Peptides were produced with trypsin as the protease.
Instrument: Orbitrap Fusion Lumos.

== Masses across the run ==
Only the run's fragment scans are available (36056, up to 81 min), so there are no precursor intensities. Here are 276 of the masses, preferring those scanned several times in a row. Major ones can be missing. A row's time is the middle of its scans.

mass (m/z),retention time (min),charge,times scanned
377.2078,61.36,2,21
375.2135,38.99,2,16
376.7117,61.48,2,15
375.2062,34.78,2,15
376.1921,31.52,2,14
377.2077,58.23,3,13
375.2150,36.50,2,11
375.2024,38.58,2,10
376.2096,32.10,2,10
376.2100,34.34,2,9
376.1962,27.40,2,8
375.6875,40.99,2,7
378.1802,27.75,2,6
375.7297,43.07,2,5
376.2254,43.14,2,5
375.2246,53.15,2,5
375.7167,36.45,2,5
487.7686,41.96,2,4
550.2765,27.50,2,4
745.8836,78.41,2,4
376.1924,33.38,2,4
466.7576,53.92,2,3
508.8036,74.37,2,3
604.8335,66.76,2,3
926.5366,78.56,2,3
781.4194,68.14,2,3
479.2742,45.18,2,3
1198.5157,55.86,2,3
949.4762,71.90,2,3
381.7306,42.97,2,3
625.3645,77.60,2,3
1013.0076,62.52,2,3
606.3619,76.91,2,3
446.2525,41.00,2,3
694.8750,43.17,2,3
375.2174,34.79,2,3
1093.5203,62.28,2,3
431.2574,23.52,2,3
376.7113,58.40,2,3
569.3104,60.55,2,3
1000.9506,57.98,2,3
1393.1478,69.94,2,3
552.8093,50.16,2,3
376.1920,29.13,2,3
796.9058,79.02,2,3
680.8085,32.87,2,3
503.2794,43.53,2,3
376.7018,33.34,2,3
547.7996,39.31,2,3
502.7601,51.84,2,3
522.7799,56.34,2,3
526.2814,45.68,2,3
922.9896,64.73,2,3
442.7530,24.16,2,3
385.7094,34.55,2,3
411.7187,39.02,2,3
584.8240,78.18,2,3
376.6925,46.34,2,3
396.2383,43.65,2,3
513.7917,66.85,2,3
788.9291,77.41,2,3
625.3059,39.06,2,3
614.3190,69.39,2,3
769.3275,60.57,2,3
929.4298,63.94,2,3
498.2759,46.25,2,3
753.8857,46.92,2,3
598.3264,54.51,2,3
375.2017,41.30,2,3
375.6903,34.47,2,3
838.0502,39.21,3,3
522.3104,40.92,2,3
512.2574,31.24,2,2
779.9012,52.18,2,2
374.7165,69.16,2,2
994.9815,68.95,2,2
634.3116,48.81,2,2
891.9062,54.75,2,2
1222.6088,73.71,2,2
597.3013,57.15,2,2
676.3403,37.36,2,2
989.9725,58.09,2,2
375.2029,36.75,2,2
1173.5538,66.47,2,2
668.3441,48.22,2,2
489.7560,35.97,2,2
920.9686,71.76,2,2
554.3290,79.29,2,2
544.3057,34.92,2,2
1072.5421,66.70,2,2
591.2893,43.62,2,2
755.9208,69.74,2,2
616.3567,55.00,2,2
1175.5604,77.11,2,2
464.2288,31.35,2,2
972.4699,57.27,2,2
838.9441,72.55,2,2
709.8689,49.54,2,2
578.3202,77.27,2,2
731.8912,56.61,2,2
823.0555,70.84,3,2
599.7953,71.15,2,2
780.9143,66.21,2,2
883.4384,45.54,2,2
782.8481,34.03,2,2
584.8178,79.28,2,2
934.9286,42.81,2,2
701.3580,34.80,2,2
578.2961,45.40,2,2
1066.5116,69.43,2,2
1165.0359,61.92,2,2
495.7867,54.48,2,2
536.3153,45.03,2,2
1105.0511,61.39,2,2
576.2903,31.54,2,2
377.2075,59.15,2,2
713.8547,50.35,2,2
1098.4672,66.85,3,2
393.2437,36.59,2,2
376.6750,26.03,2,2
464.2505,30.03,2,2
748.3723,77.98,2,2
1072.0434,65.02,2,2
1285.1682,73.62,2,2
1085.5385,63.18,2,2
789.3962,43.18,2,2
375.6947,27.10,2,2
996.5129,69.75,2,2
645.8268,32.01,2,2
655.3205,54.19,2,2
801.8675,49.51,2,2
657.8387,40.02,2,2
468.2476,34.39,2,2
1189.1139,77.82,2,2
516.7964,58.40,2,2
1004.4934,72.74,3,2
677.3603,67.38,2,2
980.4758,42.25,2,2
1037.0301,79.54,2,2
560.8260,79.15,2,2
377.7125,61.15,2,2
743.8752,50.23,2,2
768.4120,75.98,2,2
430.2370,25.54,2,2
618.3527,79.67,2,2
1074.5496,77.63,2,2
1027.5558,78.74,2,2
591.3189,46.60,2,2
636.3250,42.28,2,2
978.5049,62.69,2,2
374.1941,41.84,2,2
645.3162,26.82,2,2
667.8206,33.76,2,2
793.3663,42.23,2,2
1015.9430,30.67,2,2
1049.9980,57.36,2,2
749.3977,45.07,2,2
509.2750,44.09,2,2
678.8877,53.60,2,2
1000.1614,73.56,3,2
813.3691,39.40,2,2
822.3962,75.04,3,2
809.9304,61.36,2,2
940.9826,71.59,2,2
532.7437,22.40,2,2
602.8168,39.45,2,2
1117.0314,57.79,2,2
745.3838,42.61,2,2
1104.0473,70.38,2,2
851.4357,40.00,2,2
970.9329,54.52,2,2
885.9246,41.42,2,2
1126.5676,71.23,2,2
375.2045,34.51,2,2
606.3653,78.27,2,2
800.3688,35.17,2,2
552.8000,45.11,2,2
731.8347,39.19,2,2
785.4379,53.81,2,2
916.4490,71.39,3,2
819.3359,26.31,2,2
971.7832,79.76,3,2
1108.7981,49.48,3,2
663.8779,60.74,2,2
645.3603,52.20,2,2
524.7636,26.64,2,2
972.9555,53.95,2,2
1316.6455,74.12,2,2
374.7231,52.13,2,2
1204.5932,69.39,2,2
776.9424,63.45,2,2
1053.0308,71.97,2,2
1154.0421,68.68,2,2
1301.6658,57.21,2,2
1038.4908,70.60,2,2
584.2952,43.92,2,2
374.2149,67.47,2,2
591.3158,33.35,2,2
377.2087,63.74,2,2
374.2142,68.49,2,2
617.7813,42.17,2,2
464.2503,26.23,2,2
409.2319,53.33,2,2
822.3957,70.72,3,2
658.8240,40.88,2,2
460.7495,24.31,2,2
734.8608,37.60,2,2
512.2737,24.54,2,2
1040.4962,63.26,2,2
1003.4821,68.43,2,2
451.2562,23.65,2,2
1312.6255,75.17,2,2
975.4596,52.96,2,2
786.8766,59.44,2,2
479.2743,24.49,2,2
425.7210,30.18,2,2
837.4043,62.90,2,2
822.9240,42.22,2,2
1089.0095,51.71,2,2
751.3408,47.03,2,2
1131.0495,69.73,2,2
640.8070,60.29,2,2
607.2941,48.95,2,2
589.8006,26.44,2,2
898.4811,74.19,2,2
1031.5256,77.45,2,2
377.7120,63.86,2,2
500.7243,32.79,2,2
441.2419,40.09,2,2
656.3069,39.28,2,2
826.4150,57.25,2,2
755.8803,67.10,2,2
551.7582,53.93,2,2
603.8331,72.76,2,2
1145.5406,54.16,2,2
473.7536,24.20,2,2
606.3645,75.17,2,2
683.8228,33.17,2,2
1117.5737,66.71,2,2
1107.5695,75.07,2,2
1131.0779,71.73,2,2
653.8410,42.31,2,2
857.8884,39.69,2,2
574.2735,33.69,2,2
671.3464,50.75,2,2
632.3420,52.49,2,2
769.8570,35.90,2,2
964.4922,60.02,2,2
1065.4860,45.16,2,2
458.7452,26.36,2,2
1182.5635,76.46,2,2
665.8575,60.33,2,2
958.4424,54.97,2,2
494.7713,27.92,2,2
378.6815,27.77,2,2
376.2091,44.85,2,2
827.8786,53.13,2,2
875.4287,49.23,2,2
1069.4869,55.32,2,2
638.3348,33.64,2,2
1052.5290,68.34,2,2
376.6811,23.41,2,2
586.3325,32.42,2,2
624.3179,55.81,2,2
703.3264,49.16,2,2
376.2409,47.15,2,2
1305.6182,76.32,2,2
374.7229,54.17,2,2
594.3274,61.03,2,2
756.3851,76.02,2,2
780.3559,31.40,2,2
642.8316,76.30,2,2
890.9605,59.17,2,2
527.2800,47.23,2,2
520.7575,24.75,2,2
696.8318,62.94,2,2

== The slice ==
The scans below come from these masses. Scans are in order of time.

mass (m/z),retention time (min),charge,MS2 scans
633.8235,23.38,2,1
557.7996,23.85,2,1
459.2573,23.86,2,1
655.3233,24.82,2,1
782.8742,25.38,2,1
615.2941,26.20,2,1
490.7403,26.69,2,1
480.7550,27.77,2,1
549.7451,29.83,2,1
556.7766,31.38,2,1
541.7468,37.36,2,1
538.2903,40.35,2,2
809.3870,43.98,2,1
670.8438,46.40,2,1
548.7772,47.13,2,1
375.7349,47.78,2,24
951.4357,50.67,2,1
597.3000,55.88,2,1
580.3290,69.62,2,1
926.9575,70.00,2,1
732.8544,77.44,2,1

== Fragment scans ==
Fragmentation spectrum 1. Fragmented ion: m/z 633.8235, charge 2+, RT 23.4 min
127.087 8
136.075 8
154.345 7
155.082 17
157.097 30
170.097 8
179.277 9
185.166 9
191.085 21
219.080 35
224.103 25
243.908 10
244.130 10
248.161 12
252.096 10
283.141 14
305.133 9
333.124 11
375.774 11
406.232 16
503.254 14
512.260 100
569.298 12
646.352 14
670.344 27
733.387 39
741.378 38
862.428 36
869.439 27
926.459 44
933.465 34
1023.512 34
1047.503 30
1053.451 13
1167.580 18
Peak labels: 248.161 y2 +TK, 406.232 y4 +SA, 569.298 y5 +Y, 670.344 y6 +T, 741.378 y7 +A, 869.439 y8 +Q, 926.459 y9 +G, 1023.512 y10 +P, 512.260 y10++, 1167.580 y12 +GS, 157.097 b2 +VG, 244.130 b3 +S, 503.254 y10-H2O++, 127.087 internal-PG-CO, 155.082 internal-PG, 283.141 internal-PGQ, 136.075 immonium Y
Ranked matches:
1) VGSPGQATYSATK: 99%

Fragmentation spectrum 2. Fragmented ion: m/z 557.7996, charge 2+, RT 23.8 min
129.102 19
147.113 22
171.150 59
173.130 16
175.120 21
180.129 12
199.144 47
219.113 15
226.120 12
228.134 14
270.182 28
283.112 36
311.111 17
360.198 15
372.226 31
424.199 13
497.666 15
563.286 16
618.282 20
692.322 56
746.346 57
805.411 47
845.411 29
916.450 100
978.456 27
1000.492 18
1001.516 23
Peak labels: 175.120 y1 +R, 360.198 y3 +AN, 618.282 y5 +EE, 746.346 y6 +Q, 845.411 y7 +V, 916.450 y8 +A, 199.144 b2 +VV, 270.182 b3 +A, 171.150 a2, 228.134 internal-VQ
Ranked matches:
1) VVAVQEEANR: 99%

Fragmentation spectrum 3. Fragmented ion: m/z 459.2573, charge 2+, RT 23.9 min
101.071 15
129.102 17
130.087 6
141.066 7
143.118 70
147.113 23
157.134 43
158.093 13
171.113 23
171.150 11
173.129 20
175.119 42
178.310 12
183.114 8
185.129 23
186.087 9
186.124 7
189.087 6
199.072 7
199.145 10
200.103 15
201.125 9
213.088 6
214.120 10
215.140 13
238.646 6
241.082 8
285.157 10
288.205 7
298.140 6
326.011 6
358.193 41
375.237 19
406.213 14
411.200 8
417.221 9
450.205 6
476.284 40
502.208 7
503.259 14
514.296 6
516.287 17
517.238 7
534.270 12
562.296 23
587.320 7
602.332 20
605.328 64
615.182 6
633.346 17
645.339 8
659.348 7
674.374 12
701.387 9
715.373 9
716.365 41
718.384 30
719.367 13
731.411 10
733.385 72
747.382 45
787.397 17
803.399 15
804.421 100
Peak labels: 175.119 y1 +R, 288.205 y2 +L, 375.237 y3 +S, 476.284 y4 +T, 238.646 y4++, 605.328 y5 +E, 733.385 y6 +Q, 804.421 y7 +A, 185.129 b2 +IA, 158.093 y1-NH3, 587.320 y5-H2O, 715.373 y6-H2O, 716.365 y6-NH3, 358.193 y6-H2O++, 787.397 y7-NH3, 157.134 a2, 173.129 internal-SL-CO, 183.114 internal-SL-H2O, 189.087 internal-TS, 200.103 internal-AQ, 201.125 internal-SL, 101.071 immonium Q
Ranked matches:
1) IAQETSLR: 99%

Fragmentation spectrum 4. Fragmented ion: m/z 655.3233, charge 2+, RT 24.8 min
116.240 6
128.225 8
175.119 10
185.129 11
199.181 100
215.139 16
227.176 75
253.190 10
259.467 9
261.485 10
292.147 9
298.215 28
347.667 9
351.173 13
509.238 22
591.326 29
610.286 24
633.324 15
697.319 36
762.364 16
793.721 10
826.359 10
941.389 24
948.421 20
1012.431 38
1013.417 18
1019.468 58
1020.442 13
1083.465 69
Peak labels: 351.173 y3 +M[Oxidation]GK, 509.238 y5 +GT, 610.286 y6 +T, 697.319 y7 +S, 826.359 y8 +E, 941.389 y9 +D, 1012.431 y10 +A, 1083.465 y11 +A, 227.176 b2 +IL, 298.215 b3 +A, 633.324 y7-CH4SO, 762.364 y8-CH4SO, 1019.468 y11-CH4SO, 199.181 a2, 185.129 internal-LA
Ranked matches:
1) ILAADESTGTM[Oxidation]GK: 99%

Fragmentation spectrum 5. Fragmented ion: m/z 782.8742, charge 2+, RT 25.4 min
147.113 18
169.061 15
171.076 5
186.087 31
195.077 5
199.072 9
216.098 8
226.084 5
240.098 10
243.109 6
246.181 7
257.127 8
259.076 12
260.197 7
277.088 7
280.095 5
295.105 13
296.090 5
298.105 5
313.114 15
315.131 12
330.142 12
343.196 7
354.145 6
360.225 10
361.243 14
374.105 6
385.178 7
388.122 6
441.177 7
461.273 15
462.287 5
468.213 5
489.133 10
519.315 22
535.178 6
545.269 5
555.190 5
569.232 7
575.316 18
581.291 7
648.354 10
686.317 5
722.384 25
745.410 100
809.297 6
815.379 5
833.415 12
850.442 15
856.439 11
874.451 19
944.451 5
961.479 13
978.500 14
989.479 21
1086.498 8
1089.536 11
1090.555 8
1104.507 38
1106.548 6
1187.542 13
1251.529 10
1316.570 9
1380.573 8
Peak labels: 147.113 y1 +K, 246.181 y2 +V, 360.225 y3 +N, 461.273 y4 +T, 575.316 y5 +N, 722.384 y6 +F, 850.442 y7 +Q, 978.500 y8 +Q, 343.196 y3-NH3, 833.415 y7-NH3, 961.479 y8-NH3, 1089.536 y9-NH3, 545.269 y9-NH3++, 199.072 b2-H2O, 313.114 b3-H2O, 441.177 b4-H2O, 569.232 b5-H2O, 330.142 internal-SNQ
Ranked matches:
1) ESNQQQQFNTNVK: 99%

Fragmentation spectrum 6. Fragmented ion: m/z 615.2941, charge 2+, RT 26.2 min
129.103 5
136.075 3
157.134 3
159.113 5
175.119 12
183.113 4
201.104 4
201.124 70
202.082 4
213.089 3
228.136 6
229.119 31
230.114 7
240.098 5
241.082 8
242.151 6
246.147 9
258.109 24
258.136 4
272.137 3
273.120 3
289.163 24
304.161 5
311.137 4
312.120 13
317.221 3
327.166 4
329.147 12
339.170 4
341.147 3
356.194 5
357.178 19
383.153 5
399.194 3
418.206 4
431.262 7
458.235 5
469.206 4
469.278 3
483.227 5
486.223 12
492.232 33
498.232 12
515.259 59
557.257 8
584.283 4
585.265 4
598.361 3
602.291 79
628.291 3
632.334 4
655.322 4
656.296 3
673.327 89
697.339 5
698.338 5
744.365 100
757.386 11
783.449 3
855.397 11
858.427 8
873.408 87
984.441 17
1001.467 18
Peak labels: 175.119 y1 +R, 289.163 y2 +N, 418.206 y3 +E, 515.259 y4 +P, 602.291 y5 +S, 673.327 y6 +A, 744.365 y7 +A, 873.408 y8 +Q[Deamidated], 1001.467 y9 +Q, 229.119 b2 +DL, 357.178 b3 +Q, 486.223 b4 +Q[Deamidated], 557.257 b5 +A, 628.291 b6 +A, 272.137 y2-NH3, 498.232 y4-NH3, 584.283 y5-H2O, 585.265 y5-NH3, 655.322 y6-H2O, 656.296 y6-NH3, 855.397 y8-H2O, 984.441 y9-NH3, 492.232 y9-H2O++, 339.170 b3-H2O, 201.124 a2, 230.114 internal-AAS, 242.151 internal-LQ, 258.109 internal-QQ[Deamidated], 327.166 internal-AASP, 329.147 internal-QQ[Deamidated]A, 341.147 internal-PEN
Ranked matches:
1) DLQQ[Deamidated]AASPENR: 99%

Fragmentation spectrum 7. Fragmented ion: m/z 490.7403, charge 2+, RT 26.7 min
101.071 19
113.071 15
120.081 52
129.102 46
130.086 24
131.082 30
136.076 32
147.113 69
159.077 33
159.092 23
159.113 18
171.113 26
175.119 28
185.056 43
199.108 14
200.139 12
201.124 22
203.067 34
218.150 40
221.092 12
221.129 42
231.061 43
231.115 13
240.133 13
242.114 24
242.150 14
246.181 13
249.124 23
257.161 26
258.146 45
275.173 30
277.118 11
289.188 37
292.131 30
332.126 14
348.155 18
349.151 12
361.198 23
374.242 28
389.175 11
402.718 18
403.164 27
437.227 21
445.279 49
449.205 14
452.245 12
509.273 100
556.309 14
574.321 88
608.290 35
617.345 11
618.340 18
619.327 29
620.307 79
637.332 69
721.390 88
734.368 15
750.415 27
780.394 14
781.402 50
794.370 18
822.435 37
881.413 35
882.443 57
Peak labels: 147.113 y1 +K, 218.150 y2 +A, 289.188 y3 +A, 509.273 y5 +GY, 637.332 y6 +Q, 750.415 y7 +I, 231.061 b2 +DD, 129.102 y1-H2O, 130.086 y1-NH3, 200.139 y2-H2O, 201.124 y2-NH3, 620.307 y6-NH3, 203.067 a2, 292.131 internal-GYA, 349.151 internal-QGY, 101.071 immonium Q, 136.076 immonium Y
Ranked matches:
1) DDIQGYAAK: 99%

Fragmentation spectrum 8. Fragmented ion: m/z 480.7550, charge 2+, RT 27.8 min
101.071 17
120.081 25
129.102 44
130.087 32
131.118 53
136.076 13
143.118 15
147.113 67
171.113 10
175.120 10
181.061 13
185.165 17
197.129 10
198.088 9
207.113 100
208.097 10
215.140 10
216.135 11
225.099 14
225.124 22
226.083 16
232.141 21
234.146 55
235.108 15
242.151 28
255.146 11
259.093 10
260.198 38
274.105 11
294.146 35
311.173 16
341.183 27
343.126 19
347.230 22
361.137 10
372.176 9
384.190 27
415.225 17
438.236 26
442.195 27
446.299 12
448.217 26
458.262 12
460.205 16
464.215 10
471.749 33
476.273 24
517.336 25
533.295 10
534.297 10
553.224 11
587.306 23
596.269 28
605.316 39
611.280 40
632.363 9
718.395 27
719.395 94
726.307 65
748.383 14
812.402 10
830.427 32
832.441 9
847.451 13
Peak labels: 147.113 y1 +K, 234.146 y2 +S, 347.230 y3 +L, 476.273 y4 +E, 605.316 y5 +E, 718.395 y6 +I, 832.441 y7 +N, 129.102 y1-H2O, 130.087 y1-NH3, 216.135 y2-H2O, 458.262 y4-H2O, 587.306 y5-H2O, 225.099 b2-H2O, 226.083 b2-NH3, 596.269 b5-H2O, 101.071 a1, 471.749 prec-H2O++, 372.176 internal-IEE
Ranked matches:
1) QNIEELSK: 99%

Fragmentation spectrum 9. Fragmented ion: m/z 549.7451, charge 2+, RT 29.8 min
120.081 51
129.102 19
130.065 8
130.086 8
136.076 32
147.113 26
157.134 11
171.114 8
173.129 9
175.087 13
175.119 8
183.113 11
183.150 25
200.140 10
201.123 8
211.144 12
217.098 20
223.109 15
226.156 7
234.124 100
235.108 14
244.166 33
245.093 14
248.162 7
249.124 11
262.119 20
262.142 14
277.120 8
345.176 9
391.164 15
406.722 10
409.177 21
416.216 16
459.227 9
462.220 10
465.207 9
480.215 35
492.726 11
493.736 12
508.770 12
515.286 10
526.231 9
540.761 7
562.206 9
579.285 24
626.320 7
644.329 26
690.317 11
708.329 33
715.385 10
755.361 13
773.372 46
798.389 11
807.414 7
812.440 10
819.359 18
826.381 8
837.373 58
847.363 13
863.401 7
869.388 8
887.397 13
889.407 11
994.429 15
Peak labels: 147.113 y1 +K, 262.142 y2 +D, 409.177 y3 +M[Oxidation], 480.215 y4 +A, 579.285 y5 +V, 708.329 y6 +E, 837.373 y7 +E, 492.726 y8++ +F, 262.119 b2 +NF, 391.164 b3 +E, 690.317 b6 +EVA, 129.102 y1-H2O, 130.086 y1-NH3, 416.216 y4-CH4SO, 515.286 y5-CH4SO, 644.329 y6-CH4SO, 773.372 y7-CH4SO, 819.359 y7-H2O, 245.093 b2-NH3, 234.124 a2, 171.114 internal-VA, 249.124 internal-FE-CO, 277.120 internal-FE, 120.081 immonium F
Ranked matches:
1) NFEEVAM[Oxidation]DK: 99%

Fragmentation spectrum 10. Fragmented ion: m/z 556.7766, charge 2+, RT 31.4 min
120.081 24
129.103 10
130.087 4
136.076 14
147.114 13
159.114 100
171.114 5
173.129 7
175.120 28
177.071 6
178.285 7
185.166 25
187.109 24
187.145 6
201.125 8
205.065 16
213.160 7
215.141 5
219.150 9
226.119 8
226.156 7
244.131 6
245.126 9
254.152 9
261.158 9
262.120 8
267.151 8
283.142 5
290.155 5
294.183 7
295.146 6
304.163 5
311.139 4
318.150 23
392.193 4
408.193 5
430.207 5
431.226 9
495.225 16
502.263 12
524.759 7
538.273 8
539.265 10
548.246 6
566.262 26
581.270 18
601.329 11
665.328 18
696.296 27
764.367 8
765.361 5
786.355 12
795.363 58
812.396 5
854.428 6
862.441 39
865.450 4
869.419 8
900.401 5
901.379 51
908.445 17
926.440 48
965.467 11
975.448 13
Peak labels: 147.114 y1 +K, 261.158 y2 +N, 408.193 y3 +M[Oxidation], 495.225 y4 +S, 566.262 y5 +A, 665.328 y6 +V, 812.396 y7 +F, 869.419 y8 +G, 926.440 y9 +G, 187.109 b2 +SV, 244.131 b3 +G, 129.103 y1-H2O, 130.087 y1-NH3, 431.226 y4-CH4SO, 502.263 y5-CH4SO, 548.246 y5-H2O, 601.329 y6-CH4SO, 795.363 y7-NH3, 862.441 y9-CH4SO, 908.445 y9-H2O, 226.119 b3-H2O, 283.142 b4-H2O, 430.207 b5-H2O, 159.114 a2, 171.114 internal-VA, 262.120 internal-GGF, 120.081 immonium F
Ranked matches:
1) SVGGFVASM[Oxidation]NK: 99%

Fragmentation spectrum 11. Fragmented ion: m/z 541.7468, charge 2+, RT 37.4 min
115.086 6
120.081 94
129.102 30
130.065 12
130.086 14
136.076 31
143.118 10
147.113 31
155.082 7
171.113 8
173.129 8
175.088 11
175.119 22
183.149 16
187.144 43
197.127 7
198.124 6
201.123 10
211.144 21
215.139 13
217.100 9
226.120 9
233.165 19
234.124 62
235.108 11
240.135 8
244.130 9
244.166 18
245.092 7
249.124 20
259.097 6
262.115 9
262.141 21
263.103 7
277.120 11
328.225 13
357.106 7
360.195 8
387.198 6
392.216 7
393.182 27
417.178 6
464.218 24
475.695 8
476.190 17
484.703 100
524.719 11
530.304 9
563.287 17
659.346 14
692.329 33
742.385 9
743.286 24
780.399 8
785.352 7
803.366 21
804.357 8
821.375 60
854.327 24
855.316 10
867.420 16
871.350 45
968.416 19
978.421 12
Relative to scan 9, this peptide measures about 16.00 Da lighter. The peaks in common include scan 9's y1 and y2. Moved by the same mass: that scan's y3 to 393.182, y4 to 464.218, y5 to 563.287, y6 to 692.329, y7 to 821.375.
Peak labels: 147.113 y1 +K, 262.141 y2 +D, 393.182 y3 +M, 464.218 y4 +A, 563.287 y5 +V, 692.329 y6 +E, 821.375 y7 +E, 129.102 y1-H2O, 130.086 y1-NH3, 244.130 y2-H2O, 803.366 y7-H2O, 245.092 b2-NH3, 234.124 a2, 417.178 internal-VAMD, 120.081 immonium F
Ranked matches:
1) NFEEVAMDK: 99%

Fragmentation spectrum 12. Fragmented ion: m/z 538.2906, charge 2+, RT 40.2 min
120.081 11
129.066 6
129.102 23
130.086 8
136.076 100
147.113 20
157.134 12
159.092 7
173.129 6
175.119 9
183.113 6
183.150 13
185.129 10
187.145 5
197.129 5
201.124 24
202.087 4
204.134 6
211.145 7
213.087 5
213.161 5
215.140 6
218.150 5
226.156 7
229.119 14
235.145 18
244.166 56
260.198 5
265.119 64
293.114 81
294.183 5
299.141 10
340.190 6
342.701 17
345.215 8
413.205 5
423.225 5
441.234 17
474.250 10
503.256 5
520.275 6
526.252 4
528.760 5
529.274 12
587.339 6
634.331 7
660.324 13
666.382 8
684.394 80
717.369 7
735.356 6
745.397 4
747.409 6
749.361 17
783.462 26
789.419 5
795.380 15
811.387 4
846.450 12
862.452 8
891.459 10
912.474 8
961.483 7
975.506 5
Peak labels: 147.113 y1 +K, 244.166 y2 +P, 345.215 y3 +T, 587.339 y5 +IE, 684.394 y6 +P, 342.701 y6++, 783.462 y7 +V, 293.114 b2 +YE, 129.102 y1-H2O, 130.086 y1-NH3, 226.156 y2-H2O, 229.119 y4-NH3++, 666.382 y6-H2O, 265.119 a2, 183.150 internal-PI-CO, 197.129 internal-VP, 211.145 internal-PI, 340.190 internal-PIE, 441.234 internal-PIET, 136.076 immonium Y
Ranked matches:
1) YEVPIETPK: 99%

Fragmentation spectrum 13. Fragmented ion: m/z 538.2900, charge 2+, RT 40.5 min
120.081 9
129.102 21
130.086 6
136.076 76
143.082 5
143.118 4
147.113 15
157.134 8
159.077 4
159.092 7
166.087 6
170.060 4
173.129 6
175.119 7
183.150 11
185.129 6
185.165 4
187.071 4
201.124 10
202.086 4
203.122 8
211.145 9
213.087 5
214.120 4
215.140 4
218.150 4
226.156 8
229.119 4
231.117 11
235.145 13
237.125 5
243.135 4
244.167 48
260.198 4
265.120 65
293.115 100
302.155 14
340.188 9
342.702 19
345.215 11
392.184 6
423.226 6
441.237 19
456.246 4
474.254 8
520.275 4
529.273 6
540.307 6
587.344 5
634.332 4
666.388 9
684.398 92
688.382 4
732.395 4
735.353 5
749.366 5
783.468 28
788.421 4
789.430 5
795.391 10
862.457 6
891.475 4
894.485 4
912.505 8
Same precursor as scan 12 and at about the same time. The peaks in common include scan 12's b2, y1, y2, y3, y5, y6, y6++ and y7.
Peak labels: 147.113 y1 +K, 244.167 y2 +P, 345.215 y3 +T, 474.254 y4 +E, 587.344 y5 +I, 684.398 y6 +P, 342.702 y6++, 783.468 y7 +V, 912.505 y8 +E, 293.115 b2 +YE, 392.184 b3 +V, 129.102 y1-H2O, 130.086 y1-NH3, 226.156 y2-H2O, 456.246 y4-H2O, 229.119 y4-NH3++, 666.388 y6-H2O, 894.485 y8-H2O, 265.120 a2, 183.150 internal-PI-CO, 211.145 internal-PI, 215.140 internal-IE-CO, 243.135 internal-IE, 340.188 internal-PIE, 441.237 internal-PIET, 136.076 immonium Y
Ranked matches:
1) YEVPIETPK: 99%

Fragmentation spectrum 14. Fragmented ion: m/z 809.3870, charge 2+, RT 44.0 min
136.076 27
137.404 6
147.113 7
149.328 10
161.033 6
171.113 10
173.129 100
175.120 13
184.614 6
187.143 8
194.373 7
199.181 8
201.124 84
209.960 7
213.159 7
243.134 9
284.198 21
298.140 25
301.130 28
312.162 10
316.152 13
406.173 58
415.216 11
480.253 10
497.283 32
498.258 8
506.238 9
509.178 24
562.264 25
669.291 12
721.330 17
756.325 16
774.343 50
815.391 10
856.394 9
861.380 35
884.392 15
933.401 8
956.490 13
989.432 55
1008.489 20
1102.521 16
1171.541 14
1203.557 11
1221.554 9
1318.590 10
Peak labels: 406.173 y3 +HYS, 562.264 y5 +GV, 774.343 y7 +PD, 861.380 y8 +S, 989.432 y10 +GA, 1102.521 y11 +L, 1203.557 y12 +T, 1318.590 y13 +D, 201.124 b2 +TV, 415.216 b4 +VD, 756.325 y7-H2O, 498.258 b5-H2O, 173.129 a2, 171.113 internal-LG, 298.140 internal-VDT-H2O, 301.130 internal-HY, 316.152 internal-VDT, 506.238 internal-PDGVH, 136.076 immonium Y
Ranked matches:
1) TVVDTLGASPDGVHYS: 90%

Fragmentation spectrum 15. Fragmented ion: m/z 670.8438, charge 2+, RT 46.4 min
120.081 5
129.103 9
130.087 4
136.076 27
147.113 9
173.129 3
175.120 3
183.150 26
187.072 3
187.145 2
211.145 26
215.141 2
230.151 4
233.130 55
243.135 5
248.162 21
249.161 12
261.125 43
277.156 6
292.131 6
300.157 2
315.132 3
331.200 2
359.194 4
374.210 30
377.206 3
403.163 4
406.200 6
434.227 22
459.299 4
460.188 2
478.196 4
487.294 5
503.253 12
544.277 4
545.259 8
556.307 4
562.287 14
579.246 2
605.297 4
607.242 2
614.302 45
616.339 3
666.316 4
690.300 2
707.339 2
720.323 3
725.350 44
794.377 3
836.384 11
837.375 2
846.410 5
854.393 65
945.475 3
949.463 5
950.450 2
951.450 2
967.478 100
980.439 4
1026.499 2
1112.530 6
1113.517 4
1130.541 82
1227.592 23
Peak labels: 147.113 y1 +K, 248.162 y2 +T, 377.206 y3 +E, 434.227 y4 +G, 562.287 y5 +Q, 725.350 y6 +Y, 854.393 y7 +E, 967.478 y8 +L, 1130.541 y9 +Y, 1227.592 y10 +P, 614.302 y10++, 211.145 b2 +LP, 374.210 b3 +Y, 487.294 b4 +L, 616.339 b5 +E, 129.103 y1-H2O, 130.087 y1-NH3, 230.151 y2-H2O, 359.194 y3-H2O, 544.277 y5-H2O, 545.259 y5-NH3, 707.339 y6-H2O, 836.384 y7-H2O, 949.463 y8-H2O, 950.450 y8-NH3, 1112.530 y9-H2O, 1113.517 y9-NH3, 605.297 y10-H2O++, 183.150 a2, 459.299 a4, 187.072 internal-GE, 215.141 internal-LE-CO, 233.130 internal-PY-CO, 243.135 internal-LE, 249.161 internal-YL-CO, 261.125 internal-PY, 277.156 internal-YL, 292.131 internal-YQ, 315.132 internal-QGE, 406.200 internal-YLE, 478.196 internal-EYQG, 503.253 internal-PYLE, 666.316 internal-PYLEY, 794.377 internal-PYLEYQ, 136.076 immonium Y, 951.450 y8-NH3 isotope
Ranked matches:
1) LPYLEYQGETK: 99%

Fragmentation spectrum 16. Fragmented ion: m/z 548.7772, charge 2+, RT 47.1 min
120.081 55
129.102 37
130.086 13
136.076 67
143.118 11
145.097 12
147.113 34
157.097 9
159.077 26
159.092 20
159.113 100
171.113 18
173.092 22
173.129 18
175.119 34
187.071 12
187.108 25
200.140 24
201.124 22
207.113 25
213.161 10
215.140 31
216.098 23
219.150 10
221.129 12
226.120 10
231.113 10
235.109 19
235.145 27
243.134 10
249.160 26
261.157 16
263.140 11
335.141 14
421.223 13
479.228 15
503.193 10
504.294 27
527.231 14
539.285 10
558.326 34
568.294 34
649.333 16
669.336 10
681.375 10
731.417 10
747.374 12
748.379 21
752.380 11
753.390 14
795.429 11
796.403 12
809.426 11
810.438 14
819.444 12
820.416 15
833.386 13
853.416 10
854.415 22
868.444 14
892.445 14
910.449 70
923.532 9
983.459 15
Relative to scan 10, the neutral mass is about 16.00 Da lighter. Shared peaks include scan 10's b2, y1 and y2. Shifted by that mass: that scan's y4 to 479.228, y6 to 649.333, y7 to 796.403, y8 to 853.416, y9 to 910.449.
Peak labels: 147.113 y1 +K, 261.157 y2 +N, 479.228 y4 +SM, 649.333 y6 +VA, 796.403 y7 +F, 853.416 y8 +G, 910.449 y9 +G, 187.108 b2 +SV, 129.102 y1-H2O, 130.086 y1-NH3, 892.445 y9-H2O, 226.120 b3-H2O, 159.113 a2, 120.081 immonium F
Ranked matches:
1) SVGGFVASMNK: 99%

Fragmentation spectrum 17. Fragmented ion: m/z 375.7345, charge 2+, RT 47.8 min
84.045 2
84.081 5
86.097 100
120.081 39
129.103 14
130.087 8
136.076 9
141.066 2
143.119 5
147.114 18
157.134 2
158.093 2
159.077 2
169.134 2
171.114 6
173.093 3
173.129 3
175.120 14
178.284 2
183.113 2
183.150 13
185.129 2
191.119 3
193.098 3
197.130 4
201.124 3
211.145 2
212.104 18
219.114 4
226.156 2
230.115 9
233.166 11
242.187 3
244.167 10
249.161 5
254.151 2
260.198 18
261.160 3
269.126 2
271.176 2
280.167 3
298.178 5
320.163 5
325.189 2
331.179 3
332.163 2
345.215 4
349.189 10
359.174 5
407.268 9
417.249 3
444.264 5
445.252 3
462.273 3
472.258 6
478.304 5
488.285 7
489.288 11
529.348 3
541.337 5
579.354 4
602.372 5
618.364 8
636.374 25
Peak labels: 147.114 y1 +K, 407.268 y3 +LF, 478.304 y4 +A, 579.354 y5 +T, 636.374 y6 +G, 171.114 b2 +LG, 129.103 y1-H2O, 130.087 y1-NH3, 618.364 y6-H2O, 254.151 b3-H2O, 325.189 b4-H2O, 143.119 a2, 244.167 a3, 141.066 internal-GT-H2O, 157.134 internal-AL-CO, 159.077 internal-GT, 173.093 internal-TA, 185.129 internal-AL, 212.104 internal-GTA-H2O, 230.115 internal-GTA, 233.166 internal-LF-CO, 261.160 internal-LF, 84.081 immonium K-NH3, 86.097 immonium L/I, 120.081 immonium F
Ranked matches:
1) LGTALFK with an M+1 precursor: 80%
2) LGTAFLK with an M+1 precursor: 20%
The order of two neighbouring residues is in doubt.

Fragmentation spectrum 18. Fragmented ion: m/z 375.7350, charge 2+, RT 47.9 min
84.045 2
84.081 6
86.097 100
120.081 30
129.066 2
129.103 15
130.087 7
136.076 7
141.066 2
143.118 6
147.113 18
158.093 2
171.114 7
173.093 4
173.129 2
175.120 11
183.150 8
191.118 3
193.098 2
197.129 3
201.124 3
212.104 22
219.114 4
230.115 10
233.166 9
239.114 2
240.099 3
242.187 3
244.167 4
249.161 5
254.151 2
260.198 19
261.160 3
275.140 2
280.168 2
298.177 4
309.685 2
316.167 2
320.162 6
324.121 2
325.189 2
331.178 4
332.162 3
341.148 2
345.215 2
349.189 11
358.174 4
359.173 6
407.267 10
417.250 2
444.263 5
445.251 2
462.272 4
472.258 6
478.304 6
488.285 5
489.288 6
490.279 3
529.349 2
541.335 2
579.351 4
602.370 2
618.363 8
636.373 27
Peak labels: 147.113 y1 +K, 407.267 y3 +LF, 478.304 y4 +A, 579.351 y5 +T, 636.373 y6 +G, 171.114 b2 +LG, 129.103 y1-H2O, 130.087 y1-NH3, 618.363 y6-H2O, 309.685 y6-H2O++, 254.151 b3-H2O, 325.189 b4-H2O, 143.118 a2, 244.167 a3, 173.093 internal-TA, 212.104 internal-GTA-H2O, 230.115 internal-GTA, 233.166 internal-LF-CO, 261.160 internal-LF, 84.081 immonium K-NH3, 86.097 immonium L/I, 120.081 immonium F
Ranked matches:
1) LGTALFK with an M+1 precursor: 80%
2) LGTAFLK with an M+1 precursor: 20%
The order of two neighbouring residues is in doubt.

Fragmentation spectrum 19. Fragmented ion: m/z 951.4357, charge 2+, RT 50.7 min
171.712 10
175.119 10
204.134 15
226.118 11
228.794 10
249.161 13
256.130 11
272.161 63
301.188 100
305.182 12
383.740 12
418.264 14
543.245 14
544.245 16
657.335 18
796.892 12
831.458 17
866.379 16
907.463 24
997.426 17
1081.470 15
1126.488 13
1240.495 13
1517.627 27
Peak labels: 204.134 y2 +GK, 301.188 y3 +P, 866.379 y8, 997.426 y9 +M, 1126.488 y10 +E, 1240.495 y11 +N, 1517.627 y13 +YN, 272.161 b3 +TGI, 256.130 internal-TPG
Ranked matches:
1) TGIIYNNEMDDFSTPGK: 99%

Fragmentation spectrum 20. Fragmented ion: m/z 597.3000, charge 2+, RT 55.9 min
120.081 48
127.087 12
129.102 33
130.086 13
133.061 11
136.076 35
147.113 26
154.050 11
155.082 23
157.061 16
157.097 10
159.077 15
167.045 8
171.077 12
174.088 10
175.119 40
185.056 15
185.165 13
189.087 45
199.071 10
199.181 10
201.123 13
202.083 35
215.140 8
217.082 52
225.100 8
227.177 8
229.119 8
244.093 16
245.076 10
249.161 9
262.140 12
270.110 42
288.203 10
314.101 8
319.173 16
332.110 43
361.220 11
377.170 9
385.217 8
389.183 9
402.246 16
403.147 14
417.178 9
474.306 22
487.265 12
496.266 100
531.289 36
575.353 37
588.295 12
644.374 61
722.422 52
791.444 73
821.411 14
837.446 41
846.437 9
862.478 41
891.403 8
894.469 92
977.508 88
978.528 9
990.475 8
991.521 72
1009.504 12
Peak labels: 175.119 y1 +R, 288.203 y2 +L, 402.246 y3 +N, 531.289 y4 +E, 644.374 y5 +L, 791.444 y6 +F, 862.478 y7 +A, 977.508 y8 +D, 217.082 b2 +SE, 332.110 b3 +D, 403.147 b4 +A, 385.217 y3-NH3, 199.071 b2-H2O, 314.101 b3-H2O, 189.087 a2, 588.295 prec-H2O++, 120.081 immonium F
Ranked matches:
1) SEDAFLENLR: 90%

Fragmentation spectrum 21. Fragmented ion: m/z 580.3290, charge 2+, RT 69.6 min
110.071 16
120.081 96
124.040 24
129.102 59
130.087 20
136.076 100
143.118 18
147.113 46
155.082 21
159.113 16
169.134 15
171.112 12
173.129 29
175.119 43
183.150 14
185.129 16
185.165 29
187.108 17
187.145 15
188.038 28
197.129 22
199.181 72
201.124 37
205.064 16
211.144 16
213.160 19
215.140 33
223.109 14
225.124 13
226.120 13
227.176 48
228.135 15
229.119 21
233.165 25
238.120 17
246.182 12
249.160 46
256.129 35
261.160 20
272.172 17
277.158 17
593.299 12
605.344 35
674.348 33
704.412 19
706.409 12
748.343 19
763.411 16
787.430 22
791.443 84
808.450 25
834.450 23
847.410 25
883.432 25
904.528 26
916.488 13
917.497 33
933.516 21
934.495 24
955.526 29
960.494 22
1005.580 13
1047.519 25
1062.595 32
Peak labels: 175.119 y1 +R, 272.172 y2 +P, 605.344 y5 +SFV, 704.412 y6 +V, 791.443 y7 +S, 904.528 y8 +I, 1005.580 y9 +T, 1062.595 y10 +G, 155.082 b2 +PG, 256.129 b3 +T, 238.120 b3-H2O, 228.135 a3, 120.081 immonium F
Ranked matches:
1) PGTISVSFVPR: 99%

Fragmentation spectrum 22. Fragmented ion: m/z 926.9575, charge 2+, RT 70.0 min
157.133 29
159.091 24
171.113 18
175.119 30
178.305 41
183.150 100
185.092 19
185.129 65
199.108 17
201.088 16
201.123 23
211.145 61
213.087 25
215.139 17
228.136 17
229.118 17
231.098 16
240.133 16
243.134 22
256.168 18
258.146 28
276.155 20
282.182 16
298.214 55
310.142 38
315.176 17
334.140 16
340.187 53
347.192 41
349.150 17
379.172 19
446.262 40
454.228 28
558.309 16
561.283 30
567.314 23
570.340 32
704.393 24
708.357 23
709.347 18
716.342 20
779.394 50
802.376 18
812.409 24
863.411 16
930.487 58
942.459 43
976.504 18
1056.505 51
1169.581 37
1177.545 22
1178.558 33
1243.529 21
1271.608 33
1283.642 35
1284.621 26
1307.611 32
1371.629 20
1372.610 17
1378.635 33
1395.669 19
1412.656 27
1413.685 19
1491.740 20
Peak labels: 276.155 y2 +EK, 347.192 y3 +A, 446.262 y4 +V, 561.283 y5 +D, 708.357 y6 +F, 779.394 y7 +A, 942.459 y8 +Y, 1056.505 y9 +N, 1169.581 y10 +L, 1283.642 y11 +N, 1412.656 y12 +E, 231.098 b2 +ET, 258.146 y2-H2O, 213.087 b2-H2O, 310.142 b3-H2O, 334.140 internal-AFD, 340.187 internal-PLE, 349.150 internal-NYA, 454.228 internal-PLEN, 567.314 internal-PLENL
Ranked matches:
1) ETPLENLNYAFDVAEK: 99%

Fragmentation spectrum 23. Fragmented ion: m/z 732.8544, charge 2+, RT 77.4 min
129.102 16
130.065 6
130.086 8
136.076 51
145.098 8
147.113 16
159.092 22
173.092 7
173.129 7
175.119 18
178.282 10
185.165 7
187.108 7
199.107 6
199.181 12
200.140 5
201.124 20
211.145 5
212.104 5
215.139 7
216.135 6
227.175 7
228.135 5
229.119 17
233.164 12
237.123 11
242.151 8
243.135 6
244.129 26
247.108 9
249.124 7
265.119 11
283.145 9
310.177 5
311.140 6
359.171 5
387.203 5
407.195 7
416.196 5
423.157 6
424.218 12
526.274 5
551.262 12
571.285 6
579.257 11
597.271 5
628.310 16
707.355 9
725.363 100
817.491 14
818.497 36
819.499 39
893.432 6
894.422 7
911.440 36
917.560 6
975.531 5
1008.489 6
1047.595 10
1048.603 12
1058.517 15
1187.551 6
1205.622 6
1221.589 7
Peak labels: 147.113 y1 +K, 310.177 y2 +Y, 424.218 y4 +GG, 571.285 y5 +F, 628.310 y6 +G, 725.363 y7 +P, 911.440 y8 +W, 1058.517 y9 +F, 1221.589 y10 +Y, 244.129 b3 +SGV, 407.195 b4 +Y, 894.422 b8, 129.102 y1-H2O, 130.086 y1-NH3, 216.135 a3, 283.145 internal-YF-CO, 311.140 internal-YF, 359.171 internal-PGFG, 416.196 internal-PGFGG, 579.257 internal-PGFGGY, 136.076 immonium Y, 159.092 immonium W
Ranked matches:
1) SGVYFWPGFGGYK: 99%

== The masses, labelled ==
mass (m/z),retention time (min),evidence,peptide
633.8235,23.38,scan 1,VGSPGQATYSATK
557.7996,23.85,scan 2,VVAVQEEANR
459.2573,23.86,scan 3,IAQETSLR
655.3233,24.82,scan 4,ILAADESTGTM[Oxidation]GK
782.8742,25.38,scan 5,ESNQQQQFNTNVK
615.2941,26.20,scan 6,DLQQ[Deamidated]AASPENR
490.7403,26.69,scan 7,DDIQGYAAK
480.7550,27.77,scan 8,QNIEELSK
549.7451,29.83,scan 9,NFEEVAM[Oxidation]DK
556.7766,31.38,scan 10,SVGGFVASM[Oxidation]NK
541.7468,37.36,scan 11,NFEEVAMDK
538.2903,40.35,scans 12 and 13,YEVPIETPK
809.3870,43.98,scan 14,TVVDTLGASPDGVHYS
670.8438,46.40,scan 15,LPYLEYQGETK
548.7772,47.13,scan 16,SVGGFVASMNK
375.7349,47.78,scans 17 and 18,LGTALFK with an M+1 precursor (uncertain)
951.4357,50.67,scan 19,TGIIYNNEMDDFSTPGK
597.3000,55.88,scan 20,SEDAFLENLR
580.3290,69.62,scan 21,PGTISVSFVPR
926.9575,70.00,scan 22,ETPLENLNYAFDVAEK
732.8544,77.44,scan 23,SGVYFWPGFGGYK